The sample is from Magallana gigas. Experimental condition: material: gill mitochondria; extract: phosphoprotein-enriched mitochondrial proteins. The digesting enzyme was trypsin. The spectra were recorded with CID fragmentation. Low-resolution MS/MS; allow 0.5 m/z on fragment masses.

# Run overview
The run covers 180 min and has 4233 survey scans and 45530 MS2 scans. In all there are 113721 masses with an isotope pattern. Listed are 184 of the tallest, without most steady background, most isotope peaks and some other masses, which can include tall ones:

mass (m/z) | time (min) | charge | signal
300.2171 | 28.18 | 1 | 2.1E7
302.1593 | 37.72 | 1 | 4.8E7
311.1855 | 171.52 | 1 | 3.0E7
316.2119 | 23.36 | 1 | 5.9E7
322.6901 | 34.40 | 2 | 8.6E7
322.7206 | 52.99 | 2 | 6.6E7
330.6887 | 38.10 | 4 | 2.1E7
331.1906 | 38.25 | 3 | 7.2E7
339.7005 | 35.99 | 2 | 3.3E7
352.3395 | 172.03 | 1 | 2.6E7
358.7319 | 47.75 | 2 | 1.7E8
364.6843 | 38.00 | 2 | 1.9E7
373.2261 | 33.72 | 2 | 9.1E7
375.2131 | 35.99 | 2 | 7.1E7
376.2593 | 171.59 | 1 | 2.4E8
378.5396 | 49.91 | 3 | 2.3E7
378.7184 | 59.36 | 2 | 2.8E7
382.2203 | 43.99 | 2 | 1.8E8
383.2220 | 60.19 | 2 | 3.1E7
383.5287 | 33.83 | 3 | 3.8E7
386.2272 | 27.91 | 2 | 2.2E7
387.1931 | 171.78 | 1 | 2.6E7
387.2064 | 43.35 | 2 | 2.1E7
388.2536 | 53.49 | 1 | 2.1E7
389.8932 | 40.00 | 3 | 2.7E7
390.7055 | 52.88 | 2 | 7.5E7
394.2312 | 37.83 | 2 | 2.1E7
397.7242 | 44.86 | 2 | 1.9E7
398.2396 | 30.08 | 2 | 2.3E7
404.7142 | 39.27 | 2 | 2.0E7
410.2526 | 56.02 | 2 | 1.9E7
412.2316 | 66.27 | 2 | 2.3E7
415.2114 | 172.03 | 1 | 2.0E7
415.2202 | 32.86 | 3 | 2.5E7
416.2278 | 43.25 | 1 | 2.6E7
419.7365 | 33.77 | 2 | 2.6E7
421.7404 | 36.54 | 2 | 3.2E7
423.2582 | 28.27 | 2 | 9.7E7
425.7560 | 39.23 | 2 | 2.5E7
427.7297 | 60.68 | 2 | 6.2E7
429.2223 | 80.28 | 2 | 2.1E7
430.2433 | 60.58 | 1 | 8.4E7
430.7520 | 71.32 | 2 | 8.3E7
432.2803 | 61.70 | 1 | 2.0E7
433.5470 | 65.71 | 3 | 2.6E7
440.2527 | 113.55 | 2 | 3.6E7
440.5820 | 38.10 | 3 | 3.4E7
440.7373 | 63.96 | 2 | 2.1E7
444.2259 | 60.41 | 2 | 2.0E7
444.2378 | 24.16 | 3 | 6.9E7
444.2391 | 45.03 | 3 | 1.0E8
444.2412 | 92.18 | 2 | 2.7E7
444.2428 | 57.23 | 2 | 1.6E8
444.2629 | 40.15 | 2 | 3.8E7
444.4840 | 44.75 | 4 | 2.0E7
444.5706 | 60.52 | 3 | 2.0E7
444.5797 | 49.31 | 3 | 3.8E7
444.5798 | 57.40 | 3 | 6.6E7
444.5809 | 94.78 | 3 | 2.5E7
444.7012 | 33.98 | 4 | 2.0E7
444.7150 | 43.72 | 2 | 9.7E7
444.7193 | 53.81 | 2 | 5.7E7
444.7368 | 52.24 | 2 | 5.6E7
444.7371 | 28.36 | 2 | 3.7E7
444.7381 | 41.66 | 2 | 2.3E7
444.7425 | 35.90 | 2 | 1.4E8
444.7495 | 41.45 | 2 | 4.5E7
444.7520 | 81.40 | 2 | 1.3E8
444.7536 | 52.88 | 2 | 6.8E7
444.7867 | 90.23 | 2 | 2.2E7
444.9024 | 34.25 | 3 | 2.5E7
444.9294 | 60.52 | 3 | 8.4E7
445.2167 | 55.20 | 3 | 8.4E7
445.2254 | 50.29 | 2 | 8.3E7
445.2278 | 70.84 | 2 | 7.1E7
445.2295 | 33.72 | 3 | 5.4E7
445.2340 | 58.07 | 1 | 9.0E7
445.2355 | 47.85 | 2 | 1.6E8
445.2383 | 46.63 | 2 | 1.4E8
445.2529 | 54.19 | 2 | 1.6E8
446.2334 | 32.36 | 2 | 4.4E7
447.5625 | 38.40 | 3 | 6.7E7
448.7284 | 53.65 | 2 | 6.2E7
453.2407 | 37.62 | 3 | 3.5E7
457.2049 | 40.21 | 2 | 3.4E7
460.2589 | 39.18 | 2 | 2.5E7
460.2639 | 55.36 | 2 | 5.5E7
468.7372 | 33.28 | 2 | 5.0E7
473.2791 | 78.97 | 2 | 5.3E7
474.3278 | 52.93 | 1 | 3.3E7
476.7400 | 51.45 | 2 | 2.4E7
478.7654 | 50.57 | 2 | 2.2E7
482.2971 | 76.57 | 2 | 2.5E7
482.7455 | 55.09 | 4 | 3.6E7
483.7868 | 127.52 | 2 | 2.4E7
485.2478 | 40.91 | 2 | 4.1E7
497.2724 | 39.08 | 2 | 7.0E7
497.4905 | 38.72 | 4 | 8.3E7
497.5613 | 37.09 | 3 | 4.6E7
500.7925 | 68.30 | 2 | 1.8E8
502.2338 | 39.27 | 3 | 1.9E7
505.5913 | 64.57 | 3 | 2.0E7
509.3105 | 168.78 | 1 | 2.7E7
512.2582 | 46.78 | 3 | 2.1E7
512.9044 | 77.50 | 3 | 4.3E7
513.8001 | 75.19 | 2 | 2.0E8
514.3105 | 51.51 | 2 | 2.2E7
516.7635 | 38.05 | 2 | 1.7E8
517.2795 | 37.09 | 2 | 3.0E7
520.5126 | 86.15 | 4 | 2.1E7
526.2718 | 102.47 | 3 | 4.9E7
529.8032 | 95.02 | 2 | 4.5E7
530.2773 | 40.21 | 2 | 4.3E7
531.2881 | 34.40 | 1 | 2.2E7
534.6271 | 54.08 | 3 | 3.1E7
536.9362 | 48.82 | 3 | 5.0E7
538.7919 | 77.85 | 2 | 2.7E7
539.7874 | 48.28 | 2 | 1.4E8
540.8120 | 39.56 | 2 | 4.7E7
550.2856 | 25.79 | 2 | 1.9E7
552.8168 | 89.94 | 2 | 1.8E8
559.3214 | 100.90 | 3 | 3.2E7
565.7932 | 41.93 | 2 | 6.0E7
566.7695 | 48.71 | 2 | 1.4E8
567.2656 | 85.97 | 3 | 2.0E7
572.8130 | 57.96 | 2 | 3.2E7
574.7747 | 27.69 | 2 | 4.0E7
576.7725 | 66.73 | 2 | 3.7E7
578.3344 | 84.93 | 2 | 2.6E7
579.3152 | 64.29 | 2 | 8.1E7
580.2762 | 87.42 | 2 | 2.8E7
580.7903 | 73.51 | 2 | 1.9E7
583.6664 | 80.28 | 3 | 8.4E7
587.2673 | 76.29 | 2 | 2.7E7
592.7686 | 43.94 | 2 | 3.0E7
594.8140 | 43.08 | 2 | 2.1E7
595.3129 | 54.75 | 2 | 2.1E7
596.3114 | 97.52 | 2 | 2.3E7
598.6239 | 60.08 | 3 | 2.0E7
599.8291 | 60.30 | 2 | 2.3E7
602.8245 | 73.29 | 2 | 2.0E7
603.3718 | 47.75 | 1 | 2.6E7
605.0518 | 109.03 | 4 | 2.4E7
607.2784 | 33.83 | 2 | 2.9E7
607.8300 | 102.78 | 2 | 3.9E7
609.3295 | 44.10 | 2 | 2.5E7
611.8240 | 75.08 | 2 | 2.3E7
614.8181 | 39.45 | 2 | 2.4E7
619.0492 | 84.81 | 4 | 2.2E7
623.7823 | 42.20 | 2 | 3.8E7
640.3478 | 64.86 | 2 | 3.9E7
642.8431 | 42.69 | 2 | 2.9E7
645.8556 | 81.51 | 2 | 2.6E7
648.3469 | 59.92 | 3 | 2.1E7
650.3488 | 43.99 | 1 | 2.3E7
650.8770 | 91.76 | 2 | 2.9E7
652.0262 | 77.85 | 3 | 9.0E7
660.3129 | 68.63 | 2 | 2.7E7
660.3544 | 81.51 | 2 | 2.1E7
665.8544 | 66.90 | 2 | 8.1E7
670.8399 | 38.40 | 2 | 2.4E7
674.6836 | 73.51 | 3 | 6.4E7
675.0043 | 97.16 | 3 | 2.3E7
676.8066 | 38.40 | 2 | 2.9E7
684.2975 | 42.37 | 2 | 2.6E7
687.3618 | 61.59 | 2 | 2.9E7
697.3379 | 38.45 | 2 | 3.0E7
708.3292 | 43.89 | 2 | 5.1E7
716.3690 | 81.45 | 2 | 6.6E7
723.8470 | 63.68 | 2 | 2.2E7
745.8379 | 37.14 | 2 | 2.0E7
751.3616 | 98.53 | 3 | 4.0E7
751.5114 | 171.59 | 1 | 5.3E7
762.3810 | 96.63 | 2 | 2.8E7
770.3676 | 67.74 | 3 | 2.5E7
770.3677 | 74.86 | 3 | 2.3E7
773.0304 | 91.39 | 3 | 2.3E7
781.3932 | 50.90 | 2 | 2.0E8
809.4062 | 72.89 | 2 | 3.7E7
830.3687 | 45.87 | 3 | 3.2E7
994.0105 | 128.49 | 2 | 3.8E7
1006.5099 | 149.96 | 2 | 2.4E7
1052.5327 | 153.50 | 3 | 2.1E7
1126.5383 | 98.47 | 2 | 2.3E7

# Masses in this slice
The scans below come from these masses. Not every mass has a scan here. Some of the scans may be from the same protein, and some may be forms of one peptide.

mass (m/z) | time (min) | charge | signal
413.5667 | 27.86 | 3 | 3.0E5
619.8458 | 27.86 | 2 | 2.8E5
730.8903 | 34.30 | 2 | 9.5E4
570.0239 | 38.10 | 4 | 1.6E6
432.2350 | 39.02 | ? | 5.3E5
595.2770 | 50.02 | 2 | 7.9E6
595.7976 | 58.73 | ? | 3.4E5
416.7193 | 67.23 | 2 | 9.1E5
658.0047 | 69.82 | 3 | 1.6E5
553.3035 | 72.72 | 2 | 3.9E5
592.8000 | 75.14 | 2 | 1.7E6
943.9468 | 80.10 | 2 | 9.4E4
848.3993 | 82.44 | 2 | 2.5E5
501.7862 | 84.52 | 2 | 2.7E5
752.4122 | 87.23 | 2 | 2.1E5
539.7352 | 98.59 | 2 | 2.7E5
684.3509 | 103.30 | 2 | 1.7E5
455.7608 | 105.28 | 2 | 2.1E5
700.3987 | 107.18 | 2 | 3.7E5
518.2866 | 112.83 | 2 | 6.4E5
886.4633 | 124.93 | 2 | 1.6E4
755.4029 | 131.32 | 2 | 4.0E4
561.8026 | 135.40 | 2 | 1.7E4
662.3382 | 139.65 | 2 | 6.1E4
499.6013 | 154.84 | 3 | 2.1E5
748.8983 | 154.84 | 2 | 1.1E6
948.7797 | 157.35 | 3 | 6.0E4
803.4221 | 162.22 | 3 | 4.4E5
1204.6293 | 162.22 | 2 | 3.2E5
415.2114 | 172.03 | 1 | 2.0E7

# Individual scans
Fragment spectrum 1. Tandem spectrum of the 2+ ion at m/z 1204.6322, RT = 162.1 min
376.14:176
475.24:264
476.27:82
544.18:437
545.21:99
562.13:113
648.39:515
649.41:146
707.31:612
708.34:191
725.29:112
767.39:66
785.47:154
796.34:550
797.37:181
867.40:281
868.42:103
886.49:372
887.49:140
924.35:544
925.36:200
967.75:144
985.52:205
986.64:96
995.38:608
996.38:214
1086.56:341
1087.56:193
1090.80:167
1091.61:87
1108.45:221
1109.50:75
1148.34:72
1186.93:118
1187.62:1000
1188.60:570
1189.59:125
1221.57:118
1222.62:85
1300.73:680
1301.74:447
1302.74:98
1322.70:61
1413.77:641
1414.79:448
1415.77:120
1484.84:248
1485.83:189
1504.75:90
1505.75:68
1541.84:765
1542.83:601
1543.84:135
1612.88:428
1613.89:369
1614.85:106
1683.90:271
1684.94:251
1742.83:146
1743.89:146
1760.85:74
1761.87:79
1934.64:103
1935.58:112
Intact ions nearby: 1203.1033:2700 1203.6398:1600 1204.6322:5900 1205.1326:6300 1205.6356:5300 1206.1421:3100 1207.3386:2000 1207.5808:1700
Fragment assignments:
376.14 → b(3)
475.24 → b(4)
476.27 → b(4) 13C
544.18 → b(5)-H2O
545.21 → b(5)-H2O 13C
562.13 → b(5)
648.39 → y(6)
649.41 → y(6) 13C
707.31 → b(6)-H2O or y(13)++
725.29 → b(6)
767.39 → y(7)-H2O
785.47 → y(7)
796.34 → b(7)
797.37 → b(7) 13C
867.40 → b(8)
886.49 → y(8)
887.49 → y(8) 13C
924.35 → b(9)
925.36 → b(9) 13C
967.75 → y(19)++
985.52 → y(9)
986.64 → y(9) 13C
995.38 → b(10)
996.38 → b(10) 13C
1086.56 → y(10)
1087.56 → y(10) 13C
1090.80 → y(21)++
1108.45 → b(11)
1109.50 → b(11) 13C
1148.34 → y(22)++
1187.62 → y(11)
1188.60 → y(11) 13C
1221.57 → b(12)
1222.62 → b(12) 13C
1300.73 → y(12)
1301.74 → y(12) 13C
1322.70 → b(13)
1413.77 → y(13)
1414.79 → y(13) 13C
1484.84 → y(14)
1485.83 → y(14) 13C
1504.75 → b(15)-H2O
1541.84 → y(15)
1542.83 → y(15) 13C
1612.88 → y(16)
1613.89 → y(16) 13C
1683.90 → y(17)
1684.94 → y(17) 13C
1742.83 → b(17)-H2O
1743.89 → b(17)-H2O 13C
1760.85 → b(17)
1761.87 → b(17) 13C
Suggested sequence: [Acetyl]-ADFVSYAAGALITTVTHPLGYAK
Match confidence: near certain
Protein: Mitochondrial carrier-like protein 2 (A0A8W8MVH8, Magallana gigas)

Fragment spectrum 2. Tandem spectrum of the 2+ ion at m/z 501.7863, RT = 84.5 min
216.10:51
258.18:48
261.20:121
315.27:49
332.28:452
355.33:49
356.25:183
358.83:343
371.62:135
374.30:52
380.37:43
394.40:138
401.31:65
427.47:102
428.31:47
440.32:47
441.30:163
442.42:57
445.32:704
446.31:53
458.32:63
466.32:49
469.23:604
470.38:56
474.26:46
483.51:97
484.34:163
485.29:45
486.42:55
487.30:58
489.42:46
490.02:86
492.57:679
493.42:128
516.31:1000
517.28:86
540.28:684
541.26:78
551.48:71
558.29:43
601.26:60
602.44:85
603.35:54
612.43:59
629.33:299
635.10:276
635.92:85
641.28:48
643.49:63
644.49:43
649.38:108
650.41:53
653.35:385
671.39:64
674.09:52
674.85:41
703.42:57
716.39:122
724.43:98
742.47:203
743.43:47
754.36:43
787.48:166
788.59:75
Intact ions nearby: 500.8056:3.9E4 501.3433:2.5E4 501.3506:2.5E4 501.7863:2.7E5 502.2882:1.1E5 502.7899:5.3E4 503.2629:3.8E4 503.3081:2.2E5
Fragment assignments:
261.20 → y(2) or b(2)
332.28 → y(3)
356.25 → b(3)-H2O
374.30 → b(3)
445.32 → y(4)
446.31 → y(4) 13C
469.23 → b(4)-H2O
470.38 → b(4)-H2O 13C
487.30 → b(4)
492.57 → precursor-H2O++
516.31 → y(5)
517.28 → y(5) 13C
540.28 → b(5)-H2O
541.26 → b(5)-H2O 13C
558.29 → b(5)
612.43 → y(6)-NH3
629.33 → y(6)
653.35 → b(6)-H2O
671.39 → b(6)
724.43 → b(7)-H2O
742.47 → y(7) or b(7)
Suggested sequence: EMLLALANK
Match confidence: near certain
Protein: Large ribosomal subunit protein bL28m (A0A8W8LAW9, Magallana gigas)

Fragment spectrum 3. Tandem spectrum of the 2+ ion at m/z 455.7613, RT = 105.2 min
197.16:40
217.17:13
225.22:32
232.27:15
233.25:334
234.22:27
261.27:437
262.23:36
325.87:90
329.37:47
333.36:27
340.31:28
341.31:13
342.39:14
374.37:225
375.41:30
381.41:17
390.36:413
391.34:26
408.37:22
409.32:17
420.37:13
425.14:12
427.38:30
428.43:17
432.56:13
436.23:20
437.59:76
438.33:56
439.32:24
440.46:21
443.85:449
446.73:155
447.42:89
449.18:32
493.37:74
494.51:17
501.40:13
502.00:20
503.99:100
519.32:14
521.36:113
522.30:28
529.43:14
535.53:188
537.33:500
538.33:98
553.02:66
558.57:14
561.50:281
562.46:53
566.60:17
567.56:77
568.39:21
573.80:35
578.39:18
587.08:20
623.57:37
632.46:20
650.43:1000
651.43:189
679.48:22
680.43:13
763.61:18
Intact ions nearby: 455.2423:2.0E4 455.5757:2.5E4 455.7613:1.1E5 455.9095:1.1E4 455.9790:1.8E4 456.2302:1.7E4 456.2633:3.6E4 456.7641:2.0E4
Fragment assignments:
233.25 → a(2)
261.27 → b(2)
325.87 → y(6)++
333.36 → y(3)
374.37 → b(3)
375.41 → b(3) 13C
390.36 → y(4)
391.34 → y(4) 13C
446.73 → precursor-H2O++
493.37 → a(4)
521.36 → b(4)
522.30 → b(4) 13C
537.33 → y(5)
538.33 → y(5) 13C
650.43 → y(6)
651.43 → y(6) 13C
679.48 → b(6)
Suggested sequence: FLLFGTGR
Match confidence: near certain
Protein: Cytochrome P450 1A1 (CGI_10002901, K1PT58, Magallana gigas)

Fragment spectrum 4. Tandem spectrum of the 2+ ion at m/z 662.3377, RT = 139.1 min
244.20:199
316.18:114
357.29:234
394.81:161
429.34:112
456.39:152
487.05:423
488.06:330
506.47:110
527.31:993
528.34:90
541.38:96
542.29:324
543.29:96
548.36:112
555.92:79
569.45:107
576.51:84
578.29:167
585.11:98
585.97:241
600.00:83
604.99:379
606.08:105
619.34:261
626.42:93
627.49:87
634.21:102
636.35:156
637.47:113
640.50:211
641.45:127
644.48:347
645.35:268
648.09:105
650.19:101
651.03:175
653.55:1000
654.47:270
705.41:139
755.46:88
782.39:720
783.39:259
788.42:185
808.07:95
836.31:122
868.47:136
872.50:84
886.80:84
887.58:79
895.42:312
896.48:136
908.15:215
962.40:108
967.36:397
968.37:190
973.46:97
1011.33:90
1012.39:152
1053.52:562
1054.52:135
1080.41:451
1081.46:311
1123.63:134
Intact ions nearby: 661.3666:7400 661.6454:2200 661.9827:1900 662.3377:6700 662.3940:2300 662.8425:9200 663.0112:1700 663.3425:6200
Fragment assignments:
244.20 → y(2)
316.18 → b(3)
357.29 → y(3)
429.34 → b(4)
542.29 → b(5)
543.29 → b(5) 13C
619.34 → y(5)
653.55 → precursor-H2O++
705.41 → b(6)
782.39 → y(6)
783.39 → y(6) 13C
836.31 → b(7)
895.42 → y(7)
896.48 → y(7) 13C
967.36 → b(8)
968.37 → b(8) 13C
1080.41 → b(9)
1081.46 → b(9) 13C
1123.63 → y(9)
Suggested sequence: AEDLLYMMLPK
Match confidence: near certain
Protein: Guanylate cyclase (CGI_10024000, K1QPS4, Magallana gigas)

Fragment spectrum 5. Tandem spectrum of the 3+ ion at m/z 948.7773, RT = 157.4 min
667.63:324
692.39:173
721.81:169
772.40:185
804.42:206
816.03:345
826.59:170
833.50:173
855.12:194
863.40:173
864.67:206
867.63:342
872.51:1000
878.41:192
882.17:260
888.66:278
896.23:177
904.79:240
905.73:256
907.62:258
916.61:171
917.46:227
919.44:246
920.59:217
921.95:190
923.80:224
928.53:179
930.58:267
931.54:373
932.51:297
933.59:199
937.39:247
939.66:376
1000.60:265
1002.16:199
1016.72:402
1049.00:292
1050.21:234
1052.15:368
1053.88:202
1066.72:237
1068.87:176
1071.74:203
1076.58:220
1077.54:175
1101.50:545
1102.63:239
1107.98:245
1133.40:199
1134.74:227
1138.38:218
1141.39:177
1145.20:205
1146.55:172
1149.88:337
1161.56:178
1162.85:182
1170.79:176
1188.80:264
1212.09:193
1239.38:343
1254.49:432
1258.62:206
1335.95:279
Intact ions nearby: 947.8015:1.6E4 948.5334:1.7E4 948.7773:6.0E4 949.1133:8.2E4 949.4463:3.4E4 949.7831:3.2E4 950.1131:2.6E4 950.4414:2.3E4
Fragment assignments:
667.63 → y(5)
692.39 → b(6)
816.03 → b(14)++
867.63 → y(7)
872.51 → b(15)++
878.41 → b(8)
919.44 → y(15)++
1101.50 → y(9)
1102.63 → y(9) 13C
1133.40 → b(20)++ or y(19)++
1239.38 → b(11)
1254.49 → b(22)++
1335.95 → b(23)++
Suggested sequence: TMAQFIGEETMYNNIFSSISEIYR
Match confidence: very likely
Protein: Mitochondrial carrier-like protein 2 (A0A8W8MVH8, Magallana gigas)

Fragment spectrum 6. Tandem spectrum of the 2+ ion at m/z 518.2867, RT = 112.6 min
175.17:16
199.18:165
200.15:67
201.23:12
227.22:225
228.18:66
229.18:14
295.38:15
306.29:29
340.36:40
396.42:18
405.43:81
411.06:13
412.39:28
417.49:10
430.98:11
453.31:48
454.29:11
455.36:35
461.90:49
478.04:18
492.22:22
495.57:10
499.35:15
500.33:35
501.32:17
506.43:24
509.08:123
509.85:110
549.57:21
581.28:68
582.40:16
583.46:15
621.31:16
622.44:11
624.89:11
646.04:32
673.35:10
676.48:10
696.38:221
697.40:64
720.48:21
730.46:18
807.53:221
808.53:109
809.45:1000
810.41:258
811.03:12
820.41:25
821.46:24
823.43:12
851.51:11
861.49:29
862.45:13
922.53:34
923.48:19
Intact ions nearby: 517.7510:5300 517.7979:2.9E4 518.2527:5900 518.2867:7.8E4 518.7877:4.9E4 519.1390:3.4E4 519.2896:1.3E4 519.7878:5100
Fragment assignments:
199.18 → a(2)
227.22 → b(2)
306.29 → y(2)
340.36 → b(3)
405.43 → y(6)++
453.31 → y(3)
454.29 → y(3) 13C
455.36 → b(4)
461.90 → y(7)++
509.08 → precursor-H2O++
581.28 → y(4)
582.40 → y(4) 13C
696.38 → y(5)
697.40 → y(5) 13C
809.45 → y(6)
810.41 → y(6) 13C
861.49 → b(7)
862.45 → b(7) 13C
922.53 → y(7)
923.48 → y(7) 13C
Suggested sequence: ILLDQFMR
Match confidence: near certain
Protein: NAD(P)H oxidase (H2O2-forming) (A0A8W8I9Z0, Magallana gigas)

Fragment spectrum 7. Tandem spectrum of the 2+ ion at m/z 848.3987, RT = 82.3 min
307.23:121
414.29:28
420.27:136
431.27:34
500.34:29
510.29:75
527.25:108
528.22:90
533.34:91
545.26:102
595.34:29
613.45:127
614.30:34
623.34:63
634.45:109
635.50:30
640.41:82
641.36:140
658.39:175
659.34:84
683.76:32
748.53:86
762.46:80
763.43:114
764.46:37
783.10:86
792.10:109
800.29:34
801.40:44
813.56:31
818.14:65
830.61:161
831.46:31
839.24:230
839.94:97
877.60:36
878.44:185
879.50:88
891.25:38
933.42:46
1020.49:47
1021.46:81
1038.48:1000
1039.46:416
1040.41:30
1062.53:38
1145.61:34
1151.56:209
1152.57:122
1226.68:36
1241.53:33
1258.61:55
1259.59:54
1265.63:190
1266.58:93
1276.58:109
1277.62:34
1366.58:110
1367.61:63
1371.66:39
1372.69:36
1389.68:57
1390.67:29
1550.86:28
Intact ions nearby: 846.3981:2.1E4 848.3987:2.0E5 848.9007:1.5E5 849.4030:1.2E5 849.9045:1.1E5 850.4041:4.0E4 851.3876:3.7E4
Fragment assignments:
307.23 → y(2)
420.27 → y(3)
431.27 → b(4)
527.25 → b(5)-H2O
533.34 → y(4)
545.26 → b(5)
634.45 → y(5)
635.50 → y(5) 13C
640.41 → b(6)-H2O
641.36 → b(6)-NH3
658.39 → b(6)
659.34 → b(6) 13C
683.76 → y(11)++
748.53 → y(12)++
763.43 → y(6)
764.46 → y(6) 13C
783.10 → y(13)-H2O++
792.10 → y(13)++
800.29 → b(7)-H2O
801.40 → b(7)-NH3
839.24 → precursor-H2O++
878.44 → y(7)
879.50 → y(7) 13C
933.42 → b(8)
1020.49 → y(8)-H2O
1021.46 → y(8)-NH3
1038.48 → y(8)
1039.46 → y(8) 13C
1062.53 → b(9)
1145.61 → b(10)-H2O
1151.56 → y(9)
1152.57 → y(9) 13C
1258.61 → b(11)-H2O
1265.63 → y(10)
1266.58 → y(10) 13C
1276.58 → b(11)
1277.62 → b(11) 13C
1366.58 → y(11)
1367.61 → y(11) 13C
1371.66 → b(12)-H2O
1389.68 → b(12)
1390.67 → b(12) 13C
Suggested sequence: ISETNIC[Carbamidomethyl]DETLLC[Carbamidomethyl]K
Match confidence: near certain
Protein: Uncharacterized protein (A0A8W8LN59, Magallana gigas)

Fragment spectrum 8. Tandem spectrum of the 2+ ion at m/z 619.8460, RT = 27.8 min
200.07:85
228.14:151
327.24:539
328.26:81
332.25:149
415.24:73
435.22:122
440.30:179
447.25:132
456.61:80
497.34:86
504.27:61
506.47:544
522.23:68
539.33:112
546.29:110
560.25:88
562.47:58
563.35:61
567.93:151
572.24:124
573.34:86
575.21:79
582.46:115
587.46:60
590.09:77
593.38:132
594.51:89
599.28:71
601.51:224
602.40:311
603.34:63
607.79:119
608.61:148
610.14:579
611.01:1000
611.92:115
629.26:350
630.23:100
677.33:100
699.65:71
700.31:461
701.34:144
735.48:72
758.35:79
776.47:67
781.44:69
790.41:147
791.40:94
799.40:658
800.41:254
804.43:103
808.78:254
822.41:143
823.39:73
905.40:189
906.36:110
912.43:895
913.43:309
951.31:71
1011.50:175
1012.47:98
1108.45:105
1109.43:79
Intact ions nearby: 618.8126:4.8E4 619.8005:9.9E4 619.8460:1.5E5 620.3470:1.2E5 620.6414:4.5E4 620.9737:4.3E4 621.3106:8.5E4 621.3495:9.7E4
Fragment assignments:
200.07 → a(2)
228.14 → b(2)
327.24 → b(3)
435.22 → y(5)
440.30 → b(4)
506.47 → y(11)++
522.23 → b(5)-NH3
539.33 → b(5)
572.24 → y(6)
593.38 → b(6)-NH3
611.01 → precursor-H2O++
629.26 → y(7)
630.23 → y(7) 13C
700.31 → y(8)
701.34 → y(8) 13C
776.47 → a(8)
781.44 → y(9)-H2O
799.40 → y(9)
800.41 → y(9) 13C
804.43 → b(8)
912.43 → y(10)
913.43 → y(10) 13C
1011.50 → y(11)
1012.47 → y(11) 13C
Suggested sequence: NLVIVAGHSGSGK
Match confidence: near certain
Protein: Novel STAND NTPase 3 domain-containing protein (A0A8W8NMA8, Magallana gigas)

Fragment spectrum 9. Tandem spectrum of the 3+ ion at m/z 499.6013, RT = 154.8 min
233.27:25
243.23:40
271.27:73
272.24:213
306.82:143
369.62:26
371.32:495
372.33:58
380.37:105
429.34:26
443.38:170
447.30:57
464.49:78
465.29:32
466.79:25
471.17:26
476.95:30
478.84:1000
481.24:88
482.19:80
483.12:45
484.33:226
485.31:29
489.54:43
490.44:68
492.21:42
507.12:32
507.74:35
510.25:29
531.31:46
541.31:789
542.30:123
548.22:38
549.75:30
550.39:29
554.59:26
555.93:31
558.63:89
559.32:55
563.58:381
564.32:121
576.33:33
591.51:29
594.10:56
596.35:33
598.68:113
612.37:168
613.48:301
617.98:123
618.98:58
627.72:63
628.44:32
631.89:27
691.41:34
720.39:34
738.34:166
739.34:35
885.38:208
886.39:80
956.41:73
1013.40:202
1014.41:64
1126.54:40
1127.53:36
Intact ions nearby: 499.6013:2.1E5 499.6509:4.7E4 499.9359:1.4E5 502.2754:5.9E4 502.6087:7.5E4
Fragment assignments:
272.24 → y(2)
306.82 → y(6)++
369.62 → b(7)++
371.32 → y(3)
372.33 → y(3) 13C
380.37 → y(7)++
443.38 → b(8)++
447.30 → b(4)
478.84 → b(9)++
484.33 → y(4)
485.31 → y(4) 13C
541.31 → y(5)
542.30 → y(5) 13C
563.58 → b(11)++
612.37 → y(6)
613.48 → b(12)++
738.34 → b(7)
739.34 → b(7) 13C
885.38 → b(8)
886.39 → b(8) 13C
956.41 → b(9)
1013.40 → b(10)
1014.41 → b(10) 13C
1126.54 → b(11)
1127.53 → b(11) 13C
Suggested sequence: LEGFSGFFAGLVPR
Match confidence: near certain
Protein: Mitochondrial carrier-like protein 2 (A0A8W8MVH8, Magallana gigas)

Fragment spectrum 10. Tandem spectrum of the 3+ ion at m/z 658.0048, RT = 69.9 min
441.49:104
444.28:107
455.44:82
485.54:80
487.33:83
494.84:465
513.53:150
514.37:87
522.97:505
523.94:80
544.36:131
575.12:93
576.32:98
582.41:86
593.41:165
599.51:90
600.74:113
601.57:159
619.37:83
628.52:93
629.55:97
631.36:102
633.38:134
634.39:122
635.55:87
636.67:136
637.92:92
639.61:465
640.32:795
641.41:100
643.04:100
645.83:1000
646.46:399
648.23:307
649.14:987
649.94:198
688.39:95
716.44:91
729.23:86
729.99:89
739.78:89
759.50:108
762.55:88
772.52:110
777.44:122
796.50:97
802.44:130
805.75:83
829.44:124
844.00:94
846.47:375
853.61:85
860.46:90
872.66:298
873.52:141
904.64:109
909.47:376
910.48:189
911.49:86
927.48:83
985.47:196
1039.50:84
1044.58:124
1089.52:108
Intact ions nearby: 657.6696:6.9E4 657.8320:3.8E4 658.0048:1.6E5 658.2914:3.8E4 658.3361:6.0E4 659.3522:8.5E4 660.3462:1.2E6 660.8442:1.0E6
Fragment assignments:
522.97 → y(10)++
759.50 → y(7) or b(14)++
860.46 → y(8)
909.47 → b(8)-H2O
910.48 → b(8)-H2O 13C
927.48 → b(8)
1044.58 → y(10)
Suggested sequence: EPTSVHYIPSTGTFGIHK picked at isotope +1
Match confidence: very likely
Protein: Large ribosomal subunit protein bL28m (A0A8W8LAW9, Magallana gigas)

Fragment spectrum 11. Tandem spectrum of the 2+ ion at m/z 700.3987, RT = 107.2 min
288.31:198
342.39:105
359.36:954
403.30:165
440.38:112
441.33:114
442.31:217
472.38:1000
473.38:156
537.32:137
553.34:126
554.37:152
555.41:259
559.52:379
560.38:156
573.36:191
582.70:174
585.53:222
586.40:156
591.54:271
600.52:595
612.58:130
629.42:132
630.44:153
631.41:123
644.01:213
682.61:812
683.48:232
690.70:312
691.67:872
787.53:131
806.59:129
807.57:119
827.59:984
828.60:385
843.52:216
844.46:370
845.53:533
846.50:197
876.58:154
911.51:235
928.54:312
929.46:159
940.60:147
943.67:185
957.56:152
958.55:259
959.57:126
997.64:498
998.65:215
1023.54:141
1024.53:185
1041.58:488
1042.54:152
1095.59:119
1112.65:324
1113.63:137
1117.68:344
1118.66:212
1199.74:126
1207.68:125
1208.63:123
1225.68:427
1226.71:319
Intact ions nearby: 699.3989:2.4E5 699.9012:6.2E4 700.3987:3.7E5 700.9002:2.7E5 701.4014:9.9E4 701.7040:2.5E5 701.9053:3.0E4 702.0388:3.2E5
Fragment assignments: none made
Suggested sequence: unknown

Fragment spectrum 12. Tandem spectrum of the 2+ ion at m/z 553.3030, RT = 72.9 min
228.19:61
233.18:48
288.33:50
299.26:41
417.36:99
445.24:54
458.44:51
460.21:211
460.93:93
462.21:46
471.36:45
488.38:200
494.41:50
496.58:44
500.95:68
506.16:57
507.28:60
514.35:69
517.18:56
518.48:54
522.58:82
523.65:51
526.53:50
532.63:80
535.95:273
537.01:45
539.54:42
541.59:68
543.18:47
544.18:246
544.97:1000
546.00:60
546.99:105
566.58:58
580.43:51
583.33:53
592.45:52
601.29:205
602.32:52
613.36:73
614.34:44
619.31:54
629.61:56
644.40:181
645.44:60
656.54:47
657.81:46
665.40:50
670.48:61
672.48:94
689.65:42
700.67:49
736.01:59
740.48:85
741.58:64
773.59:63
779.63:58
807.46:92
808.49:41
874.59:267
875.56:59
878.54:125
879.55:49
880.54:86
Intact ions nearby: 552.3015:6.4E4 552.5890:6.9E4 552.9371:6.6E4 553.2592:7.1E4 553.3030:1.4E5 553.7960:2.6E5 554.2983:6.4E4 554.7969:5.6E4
Fragment assignments:
228.19 → b(2)
288.33 → y(2)
299.26 → b(3)
445.24 → b(4)-NH3
458.44 → y(4)
462.21 → b(4)
544.18 → precursor-H2O++
644.40 → y(6)
645.44 → y(6) 13C
807.46 → y(7)
808.49 → y(7) 13C
878.54 → y(8)
879.55 → y(8) 13C
Suggested sequence: LNAYGEGLLR
Match confidence: very likely
Protein: Cytochrome P450 1A1 (CGI_10002901, K1PT58, Magallana gigas)

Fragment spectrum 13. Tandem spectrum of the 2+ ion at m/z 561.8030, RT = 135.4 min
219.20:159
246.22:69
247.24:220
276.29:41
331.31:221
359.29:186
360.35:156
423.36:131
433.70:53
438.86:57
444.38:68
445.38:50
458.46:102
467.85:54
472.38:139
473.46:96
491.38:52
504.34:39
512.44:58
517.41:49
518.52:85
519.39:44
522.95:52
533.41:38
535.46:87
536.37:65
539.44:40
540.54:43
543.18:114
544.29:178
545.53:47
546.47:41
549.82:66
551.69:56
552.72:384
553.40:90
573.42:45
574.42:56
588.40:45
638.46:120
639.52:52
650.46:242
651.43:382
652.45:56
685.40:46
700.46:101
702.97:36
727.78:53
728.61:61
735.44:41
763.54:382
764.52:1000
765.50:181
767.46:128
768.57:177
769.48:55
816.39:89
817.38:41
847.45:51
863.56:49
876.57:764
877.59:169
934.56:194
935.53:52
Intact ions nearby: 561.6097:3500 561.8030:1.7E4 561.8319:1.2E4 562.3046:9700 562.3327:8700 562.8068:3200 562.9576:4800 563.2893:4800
Fragment assignments:
246.22 → b(3)
276.29 → y(2)
331.31 → a(4)
359.29 → b(4)
423.36 → y(3)
444.38 → a(5)
467.85 → y(8)++
472.38 → b(5)
533.41 → y(9)++
536.37 → y(4)
552.72 → precursor-H2O++
651.43 → y(5)
652.45 → y(5) 13C
700.46 → b(7)
764.52 → y(6)
765.50 → y(6) 13C
847.45 → b(8)
877.59 → y(7)
934.56 → y(8)
935.53 → y(8) 13C
Suggested sequence: GMGIIDIFTR
Match confidence: near certain
Protein: Serpin B9 (CGI_10011627, K1QZP2, Magallana gigas)

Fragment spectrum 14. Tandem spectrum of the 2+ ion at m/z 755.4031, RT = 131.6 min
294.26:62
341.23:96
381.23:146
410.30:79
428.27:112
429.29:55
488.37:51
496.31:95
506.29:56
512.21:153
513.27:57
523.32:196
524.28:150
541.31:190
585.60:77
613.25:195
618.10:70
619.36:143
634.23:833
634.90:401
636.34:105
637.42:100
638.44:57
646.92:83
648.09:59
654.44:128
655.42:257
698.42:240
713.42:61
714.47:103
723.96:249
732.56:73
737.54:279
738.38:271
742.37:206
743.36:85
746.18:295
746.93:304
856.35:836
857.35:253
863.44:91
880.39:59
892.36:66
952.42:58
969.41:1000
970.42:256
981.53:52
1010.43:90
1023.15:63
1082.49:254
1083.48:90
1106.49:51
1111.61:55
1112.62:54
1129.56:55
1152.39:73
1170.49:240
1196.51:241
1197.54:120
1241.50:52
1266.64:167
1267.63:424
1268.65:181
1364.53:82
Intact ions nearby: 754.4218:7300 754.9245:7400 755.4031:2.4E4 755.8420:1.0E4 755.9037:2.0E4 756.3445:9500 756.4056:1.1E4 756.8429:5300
Fragment assignments:
294.26 → y(2)
381.23 → y(3)
410.30 → b(4)-H2O
428.27 → b(4)
512.21 → y(4)
523.32 → b(5)-H2O
541.31 → b(5)
613.25 → y(5)
636.34 → b(6)-H2O
654.44 → b(6)
655.42 → y(11)++
742.37 → y(6)
743.36 → y(6) 13C
746.18 → precursor-H2O++
856.35 → y(7)
857.35 → y(7) 13C
880.39 → b(8)-NH3
952.42 → y(8)-NH3
969.41 → y(8)
970.42 → y(8) 13C
981.53 → b(9)-NH3
1082.49 → y(9)
1083.48 → y(9) 13C
1111.61 → b(10)-H2O
1129.56 → b(10)
1196.51 → y(10)
1197.54 → y(10) 13C
Suggested sequence: LSLNLLNETMSFK
Match confidence: near certain
Protein: Guanylate cyclase (CGI_10024000, K1QPS4, Magallana gigas)

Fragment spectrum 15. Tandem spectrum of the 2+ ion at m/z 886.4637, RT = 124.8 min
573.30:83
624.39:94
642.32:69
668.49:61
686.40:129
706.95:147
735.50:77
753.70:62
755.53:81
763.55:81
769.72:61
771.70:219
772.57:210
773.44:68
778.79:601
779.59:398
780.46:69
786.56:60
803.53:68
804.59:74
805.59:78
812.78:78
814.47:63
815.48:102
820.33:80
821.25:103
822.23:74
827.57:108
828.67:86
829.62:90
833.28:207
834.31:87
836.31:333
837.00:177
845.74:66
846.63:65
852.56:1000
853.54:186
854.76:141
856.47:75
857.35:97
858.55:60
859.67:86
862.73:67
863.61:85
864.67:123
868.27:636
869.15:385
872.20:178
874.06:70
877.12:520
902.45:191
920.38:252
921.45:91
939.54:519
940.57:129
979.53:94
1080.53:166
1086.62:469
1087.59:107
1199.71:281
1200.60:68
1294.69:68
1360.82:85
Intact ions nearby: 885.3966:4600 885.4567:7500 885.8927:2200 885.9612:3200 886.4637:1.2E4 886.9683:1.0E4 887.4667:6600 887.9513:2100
Fragment assignments:
573.30 → b(6)
668.49 → b(7)-H2O
686.40 → b(7)
755.53 → y(7)
815.48 → b(8)-H2O
833.28 → b(8)
834.31 → b(8) 13C
852.56 → y(8)
853.54 → y(8) 13C
877.12 → precursor-H2O++
902.45 → b(9)-H2O
920.38 → b(9)
921.45 → b(9) 13C
939.54 → y(9)
940.57 → y(9) 13C
1086.62 → y(10)
1087.59 → y(10) 13C
1199.71 → y(11)
1200.60 → y(11) 13C
Suggested sequence: GVDDSVIFSPPDGVVLR
Match confidence: very likely
Protein: Ras association domain-containing protein 2 (A0A8W8NSN3, Magallana gigas)

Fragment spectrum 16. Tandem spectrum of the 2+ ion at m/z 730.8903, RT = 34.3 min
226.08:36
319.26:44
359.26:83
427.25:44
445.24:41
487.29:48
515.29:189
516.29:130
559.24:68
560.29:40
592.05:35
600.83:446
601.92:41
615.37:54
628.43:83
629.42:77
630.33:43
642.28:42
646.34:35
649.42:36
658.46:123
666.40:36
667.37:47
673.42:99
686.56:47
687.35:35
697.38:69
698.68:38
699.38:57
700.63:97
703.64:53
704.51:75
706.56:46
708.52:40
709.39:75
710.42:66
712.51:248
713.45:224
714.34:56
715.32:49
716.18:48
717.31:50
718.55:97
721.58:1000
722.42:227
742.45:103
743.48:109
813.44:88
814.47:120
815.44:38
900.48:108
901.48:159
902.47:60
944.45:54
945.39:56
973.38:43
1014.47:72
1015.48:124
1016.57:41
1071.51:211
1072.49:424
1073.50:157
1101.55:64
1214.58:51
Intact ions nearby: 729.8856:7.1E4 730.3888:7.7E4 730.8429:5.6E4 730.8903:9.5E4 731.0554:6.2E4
Fragment assignments: none made
Suggested sequence: none found

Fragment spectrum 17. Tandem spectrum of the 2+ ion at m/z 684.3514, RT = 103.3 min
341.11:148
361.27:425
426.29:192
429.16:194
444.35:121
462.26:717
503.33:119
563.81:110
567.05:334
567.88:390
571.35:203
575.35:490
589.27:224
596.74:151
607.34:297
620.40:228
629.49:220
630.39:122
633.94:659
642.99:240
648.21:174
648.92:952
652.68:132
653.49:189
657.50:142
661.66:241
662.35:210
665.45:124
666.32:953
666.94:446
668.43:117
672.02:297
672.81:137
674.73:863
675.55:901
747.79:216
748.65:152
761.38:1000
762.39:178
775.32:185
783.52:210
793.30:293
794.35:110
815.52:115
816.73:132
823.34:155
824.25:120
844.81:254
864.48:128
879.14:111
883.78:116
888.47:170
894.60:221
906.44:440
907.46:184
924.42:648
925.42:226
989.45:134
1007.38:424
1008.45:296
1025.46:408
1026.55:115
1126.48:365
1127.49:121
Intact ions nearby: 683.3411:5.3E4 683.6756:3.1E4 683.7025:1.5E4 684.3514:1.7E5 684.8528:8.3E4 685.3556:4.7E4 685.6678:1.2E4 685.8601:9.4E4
Fragment assignments:
361.27 → y(3)
426.29 → b(5)-H2O
444.35 → b(5)
462.26 → y(4)
563.81 → y(9)++
575.35 → y(5)
589.27 → b(6)-H2O
607.34 → b(6)
620.40 → y(10)++
675.55 → precursor-H2O++
761.38 → y(6)
762.39 → y(6) 13C
775.32 → b(7)-H2O
793.30 → b(7)
794.35 → b(7) 13C
888.47 → b(8)-H2O
906.44 → b(8)
907.46 → b(8) 13C
924.42 → y(7)
925.42 → y(7) 13C
989.45 → b(9)-H2O
1007.38 → b(9)
1008.45 → b(9) 13C
1025.46 → y(8)
1026.55 → y(8) 13C
1126.48 → y(9)
1127.49 → y(9) 13C
Suggested sequence: GAITTYWLTGER
Match confidence: near certain
Protein: Guanylate cyclase (CGI_10024000, K1QPS4, Magallana gigas)

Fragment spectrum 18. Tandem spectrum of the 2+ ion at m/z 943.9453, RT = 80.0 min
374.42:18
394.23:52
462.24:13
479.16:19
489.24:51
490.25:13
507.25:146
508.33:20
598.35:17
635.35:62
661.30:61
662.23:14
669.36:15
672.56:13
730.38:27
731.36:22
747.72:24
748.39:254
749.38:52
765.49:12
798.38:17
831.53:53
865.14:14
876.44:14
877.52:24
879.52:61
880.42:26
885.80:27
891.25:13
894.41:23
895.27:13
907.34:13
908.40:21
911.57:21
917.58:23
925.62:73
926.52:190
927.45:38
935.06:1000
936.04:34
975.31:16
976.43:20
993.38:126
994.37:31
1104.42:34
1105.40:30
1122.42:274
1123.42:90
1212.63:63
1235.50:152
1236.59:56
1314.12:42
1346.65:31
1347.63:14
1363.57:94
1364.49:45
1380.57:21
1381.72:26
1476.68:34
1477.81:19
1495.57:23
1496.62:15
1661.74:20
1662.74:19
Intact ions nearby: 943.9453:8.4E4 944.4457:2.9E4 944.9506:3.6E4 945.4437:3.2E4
Fragment assignments:
394.23 → b(4)-NH3
489.24 → y(4)
490.25 → y(4) 13C
507.25 → b(5)-NH3
508.33 → b(5)-NH3 13C
635.35 → b(6)-NH3
661.30 → y(6)
662.23 → y(6) 13C
748.39 → b(7)-NH3 or y(7)
831.53 → y(15)++
876.44 → b(8)-H2O
877.52 → b(8)-NH3
894.41 → b(8)
895.27 → b(8) 13C
935.06 → precursor-H2O++
976.43 → y(9)-NH3
993.38 → y(9)
994.37 → y(9) 13C
1104.42 → y(10)-H2O
1122.42 → y(10)
1123.42 → y(10) 13C
1235.50 → y(11)
1236.59 → y(11) 13C
1346.65 → y(12)-NH3
1347.63 → y(12)-NH3 13C
1363.57 → y(12)
1364.49 → y(12) 13C
1380.57 → b(13)-H2O
1381.72 → b(13)-NH3
1476.68 → y(13)
1477.81 → y(13) 13C
1495.57 → b(14)-H2O
1661.74 → y(15)
1662.74 → y(15) 13C
Suggested sequence: QPGQLQIENMSGDDLNK
Match confidence: near certain
Protein: NAD(P)H oxidase (H2O2-forming) (A0A8W8I9Z0, Magallana gigas)

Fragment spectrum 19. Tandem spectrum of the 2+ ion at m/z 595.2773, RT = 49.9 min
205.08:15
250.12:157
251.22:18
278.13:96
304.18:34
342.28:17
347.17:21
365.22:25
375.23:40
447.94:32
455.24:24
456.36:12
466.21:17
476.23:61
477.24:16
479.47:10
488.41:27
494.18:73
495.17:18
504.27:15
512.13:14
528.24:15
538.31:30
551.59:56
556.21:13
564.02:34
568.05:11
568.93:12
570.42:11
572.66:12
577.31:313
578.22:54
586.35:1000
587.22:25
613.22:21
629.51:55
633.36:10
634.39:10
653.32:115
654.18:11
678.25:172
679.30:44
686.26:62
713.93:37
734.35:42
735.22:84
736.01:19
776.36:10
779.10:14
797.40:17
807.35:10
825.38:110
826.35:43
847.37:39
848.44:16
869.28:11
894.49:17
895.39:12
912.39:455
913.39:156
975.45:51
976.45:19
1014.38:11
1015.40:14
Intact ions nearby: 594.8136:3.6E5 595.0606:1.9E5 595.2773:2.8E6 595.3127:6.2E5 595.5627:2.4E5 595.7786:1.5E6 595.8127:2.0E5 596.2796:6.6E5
Fragment assignments: none made
Suggested sequence: unidentified

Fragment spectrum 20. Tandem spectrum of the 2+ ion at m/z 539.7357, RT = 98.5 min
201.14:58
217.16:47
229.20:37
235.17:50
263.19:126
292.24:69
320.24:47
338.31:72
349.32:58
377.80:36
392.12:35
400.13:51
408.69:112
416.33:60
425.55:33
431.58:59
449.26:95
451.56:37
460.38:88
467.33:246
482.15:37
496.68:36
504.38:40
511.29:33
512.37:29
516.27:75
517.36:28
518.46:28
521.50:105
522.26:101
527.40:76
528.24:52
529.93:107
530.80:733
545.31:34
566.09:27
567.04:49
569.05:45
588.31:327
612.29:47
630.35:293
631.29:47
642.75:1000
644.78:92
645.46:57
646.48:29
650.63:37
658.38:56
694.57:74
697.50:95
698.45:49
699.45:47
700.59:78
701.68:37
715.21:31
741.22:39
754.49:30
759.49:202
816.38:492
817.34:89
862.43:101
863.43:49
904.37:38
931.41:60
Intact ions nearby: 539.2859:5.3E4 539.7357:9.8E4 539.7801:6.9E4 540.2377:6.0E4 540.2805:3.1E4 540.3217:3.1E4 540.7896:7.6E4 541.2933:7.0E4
Fragment assignments:
235.17 → a(2)
263.19 → b(2)
320.24 → y(2)-H2O
338.31 → y(2)
408.69 → y(5)++
449.26 → b(3)
467.33 → y(3)
530.80 → precursor-H2O++
612.29 → b(4)
630.35 → y(4)
631.29 → y(4) 13C
816.38 → y(5)
817.34 → y(5) 13C
904.37 → b(6)
931.41 → y(6)
Suggested sequence: FDWYEYR
Match confidence: near certain
Protein: Uncharacterized protein (A0A8W8LN59, Magallana gigas)

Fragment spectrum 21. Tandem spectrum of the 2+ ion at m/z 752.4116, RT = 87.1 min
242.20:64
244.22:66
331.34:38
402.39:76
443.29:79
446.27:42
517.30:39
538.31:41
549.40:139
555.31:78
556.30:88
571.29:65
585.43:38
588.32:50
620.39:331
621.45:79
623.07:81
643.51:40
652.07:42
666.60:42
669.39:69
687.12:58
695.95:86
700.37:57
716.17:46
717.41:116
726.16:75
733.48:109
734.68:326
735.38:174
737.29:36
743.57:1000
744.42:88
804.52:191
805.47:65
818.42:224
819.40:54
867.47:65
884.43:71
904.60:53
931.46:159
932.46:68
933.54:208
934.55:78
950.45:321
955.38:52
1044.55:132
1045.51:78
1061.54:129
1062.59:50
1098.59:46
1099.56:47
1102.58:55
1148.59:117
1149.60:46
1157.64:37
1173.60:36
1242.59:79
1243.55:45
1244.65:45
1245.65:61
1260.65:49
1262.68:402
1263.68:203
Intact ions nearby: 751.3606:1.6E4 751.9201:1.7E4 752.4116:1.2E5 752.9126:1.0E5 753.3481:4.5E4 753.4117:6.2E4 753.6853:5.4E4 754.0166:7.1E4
Fragment assignments:
331.34 → y(3)
402.39 → y(4)
443.29 → b(4)
549.40 → y(5)
571.29 → b(5)
620.39 → y(6)
621.45 → y(6) 13C
623.07 → y(12)-H2O++
695.95 → y(13)++
700.37 → b(6)
733.48 → y(7)
743.57 → precursor-H2O++
804.52 → y(8)
805.47 → y(8) 13C
867.47 → b(8)-NH3
884.43 → b(8)
933.54 → y(9)
934.55 → y(9) 13C
955.38 → b(9)
1044.55 → y(10)-NH3
1045.51 → y(10)-NH3 13C
1061.54 → y(10)
1062.59 → y(10) 13C
1102.58 → b(10)
1148.59 → y(11)
1149.60 → y(11) 13C
1173.60 → b(11)
1245.65 → y(12)-NH3
1262.68 → y(12)
1263.68 → y(12) 13C
Suggested sequence: LQNSQEAIAFAALK
Match confidence: near certain
Protein: Uncharacterized protein (A0A8W8LN59, Magallana gigas)

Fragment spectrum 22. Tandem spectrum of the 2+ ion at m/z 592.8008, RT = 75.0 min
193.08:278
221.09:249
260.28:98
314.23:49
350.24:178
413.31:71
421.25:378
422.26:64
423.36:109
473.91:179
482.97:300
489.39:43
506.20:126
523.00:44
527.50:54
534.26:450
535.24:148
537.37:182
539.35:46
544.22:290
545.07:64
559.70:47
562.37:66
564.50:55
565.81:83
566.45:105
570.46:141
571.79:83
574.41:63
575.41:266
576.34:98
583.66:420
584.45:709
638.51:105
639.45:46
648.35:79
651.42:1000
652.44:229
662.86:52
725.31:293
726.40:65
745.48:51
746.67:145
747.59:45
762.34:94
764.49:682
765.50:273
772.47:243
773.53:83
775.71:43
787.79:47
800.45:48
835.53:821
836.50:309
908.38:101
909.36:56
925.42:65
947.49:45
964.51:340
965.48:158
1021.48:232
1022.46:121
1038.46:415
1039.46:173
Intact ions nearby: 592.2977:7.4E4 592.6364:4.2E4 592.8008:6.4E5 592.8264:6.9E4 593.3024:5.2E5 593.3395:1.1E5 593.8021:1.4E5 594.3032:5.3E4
Fragment assignments:
193.08 → a(2)
221.09 → b(2)
260.28 → y(2)
350.24 → b(3)
421.25 → b(4)
422.26 → b(4) 13C
423.36 → y(3)
473.91 → y(8)-H2O++
482.97 → y(8)++
534.26 → b(5)
535.24 → b(5) 13C
537.37 → y(4)
564.50 → y(9)++
583.66 → precursor-H2O++
648.35 → b(6)
651.42 → y(5)
652.44 → y(5) 13C
745.48 → b(7)-NH3
762.34 → b(7)
764.49 → y(6)
765.50 → y(6) 13C
835.53 → y(7)
836.50 → y(7) 13C
908.38 → b(8)-NH3
909.36 → b(8)-NH3 13C
925.42 → b(8)
947.49 → y(8)-NH3
964.51 → y(8)
965.48 → y(8) 13C
1021.48 → b(9)-NH3
1022.46 → b(9)-NH3 13C
1038.46 → b(9)
1039.46 → b(9) 13C
Suggested sequence: GYEAINNYIK
Match confidence: near certain
Protein: Uncharacterized protein (A0A8W8LN59, Magallana gigas)

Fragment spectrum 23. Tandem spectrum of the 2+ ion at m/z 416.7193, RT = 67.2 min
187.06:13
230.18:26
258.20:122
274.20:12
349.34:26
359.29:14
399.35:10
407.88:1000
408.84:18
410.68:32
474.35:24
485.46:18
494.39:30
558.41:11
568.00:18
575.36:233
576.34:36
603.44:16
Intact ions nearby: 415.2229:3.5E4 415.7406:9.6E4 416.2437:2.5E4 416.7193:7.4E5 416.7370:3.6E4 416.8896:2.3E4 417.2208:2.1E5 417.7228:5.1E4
Fragment assignments:
230.18 → a(2)
258.20 → b(2)
407.88 → precursor-H2O++
575.36 → y(5)
576.34 → y(5) 13C
Suggested sequence: AWTDAIR
Match confidence: very likely
Protein: NAD(P)H oxidase (H2O2-forming) (A0A8W8I9Z0, Magallana gigas)

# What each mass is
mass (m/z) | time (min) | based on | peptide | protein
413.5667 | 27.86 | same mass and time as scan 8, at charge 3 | NLVIVAGHSGSGK | Novel STAND NTPase 3 domain-containing protein (A0A8W8NMA8)
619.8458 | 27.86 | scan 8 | NLVIVAGHSGSGK | Novel STAND NTPase 3 domain-containing protein (A0A8W8NMA8)
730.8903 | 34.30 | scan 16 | unlabelled | -
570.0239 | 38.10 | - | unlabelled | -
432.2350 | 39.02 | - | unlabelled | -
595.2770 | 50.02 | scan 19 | unlabelled | -
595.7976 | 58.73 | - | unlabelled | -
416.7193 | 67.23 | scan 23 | AWTDAIR | NAD(P)H oxidase (H2O2-forming) (A0A8W8I9Z0)
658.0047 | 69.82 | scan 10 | EPTSVHYIPSTGTFGIHK picked at isotope +1 | Large ribosomal subunit protein bL28m (A0A8W8LAW9)
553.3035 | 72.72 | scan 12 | LNAYGEGLLR | Cytochrome P450 1A1 (K1PT58)
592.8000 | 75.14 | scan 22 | GYEAINNYIK | Uncharacterized protein (A0A8W8LN59)
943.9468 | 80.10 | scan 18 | QPGQLQIENMSGDDLNK | NAD(P)H oxidase (H2O2-forming) (A0A8W8I9Z0)
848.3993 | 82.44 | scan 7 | ISETNIC[Carbamidomethyl]DETLLC[Carbamidomethyl]K | Uncharacterized protein (A0A8W8LN59)
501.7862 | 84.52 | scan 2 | EMLLALANK | Large ribosomal subunit protein bL28m (A0A8W8LAW9)
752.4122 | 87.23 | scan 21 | LQNSQEAIAFAALK | Uncharacterized protein (A0A8W8LN59)
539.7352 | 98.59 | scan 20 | FDWYEYR | Uncharacterized protein (A0A8W8LN59)
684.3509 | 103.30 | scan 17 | GAITTYWLTGER | Guanylate cyclase (K1QPS4)
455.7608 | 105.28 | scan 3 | FLLFGTGR | Cytochrome P450 1A1 (K1PT58)
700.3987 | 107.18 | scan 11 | unlabelled | -
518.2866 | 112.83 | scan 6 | ILLDQFMR | NAD(P)H oxidase (H2O2-forming) (A0A8W8I9Z0)
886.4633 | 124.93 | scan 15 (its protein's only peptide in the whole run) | GVDDSVIFSPPDGVVLR | Ras association domain-containing protein 2 (A0A8W8NSN3) (rests on one peptide)
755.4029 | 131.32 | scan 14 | LSLNLLNETMSFK | Guanylate cyclase (K1QPS4)
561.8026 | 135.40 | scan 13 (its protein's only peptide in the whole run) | GMGIIDIFTR | Serpin B9 (K1QZP2) (rests on one peptide)
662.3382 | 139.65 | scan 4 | AEDLLYMMLPK | Guanylate cyclase (K1QPS4)
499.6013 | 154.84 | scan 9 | LEGFSGFFAGLVPR | Mitochondrial carrier-like protein 2 (A0A8W8MVH8)
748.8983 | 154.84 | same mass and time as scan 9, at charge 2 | LEGFSGFFAGLVPR | Mitochondrial carrier-like protein 2 (A0A8W8MVH8)
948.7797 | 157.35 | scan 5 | TMAQFIGEETMYNNIFSSISEIYR | Mitochondrial carrier-like protein 2 (A0A8W8MVH8)
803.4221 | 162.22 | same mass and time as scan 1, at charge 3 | [Acetyl]-ADFVSYAAGALITTVTHPLGYAK | Mitochondrial carrier-like protein 2 (A0A8W8MVH8)
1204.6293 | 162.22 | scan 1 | [Acetyl]-ADFVSYAAGALITTVTHPLGYAK | Mitochondrial carrier-like protein 2 (A0A8W8MVH8)
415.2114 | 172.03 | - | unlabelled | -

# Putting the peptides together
- Scans 1, 5 and 9: 3 peptides of Mitochondrial carrier-like protein 2 (A0A8W8MVH8, Magallana gigas). These scans cover residues 2-24 and 145-182 of its 304 residues.
- Scans 2 and 10: 2 peptides of Large ribosomal subunit protein bL28m (A0A8W8LAW9, Magallana gigas). These scans cover residues 17-34 and 145-153 of its 265 residues.
- Scans 3 and 12: 2 peptides of Cytochrome P450 1A1 (CGI_10002901, K1PT58, Magallana gigas). These scans cover residues 130-139 and 371-378 of its 442 residues.
- Scans 4, 14 and 17: 3 peptides of Guanylate cyclase (CGI_10024000, K1QPS4, Magallana gigas). These scans cover residues 824-834, 927-939 and 1023-1034 of its 1060 residues.
- Scans 6, 18 and 23: 3 peptides of NAD(P)H oxidase (H2O2-forming) (A0A8W8I9Z0, Magallana gigas). These scans cover residues 189-195, 535-542 and 831-847 of its 1573 residues.
- Scans 7, 20, 21 and 22: 4 peptides of Uncharacterized protein (A0A8W8LN59, Magallana gigas). These scans cover residues 79-85, 106-115, 120-133 and 278-291 of its 434 residues.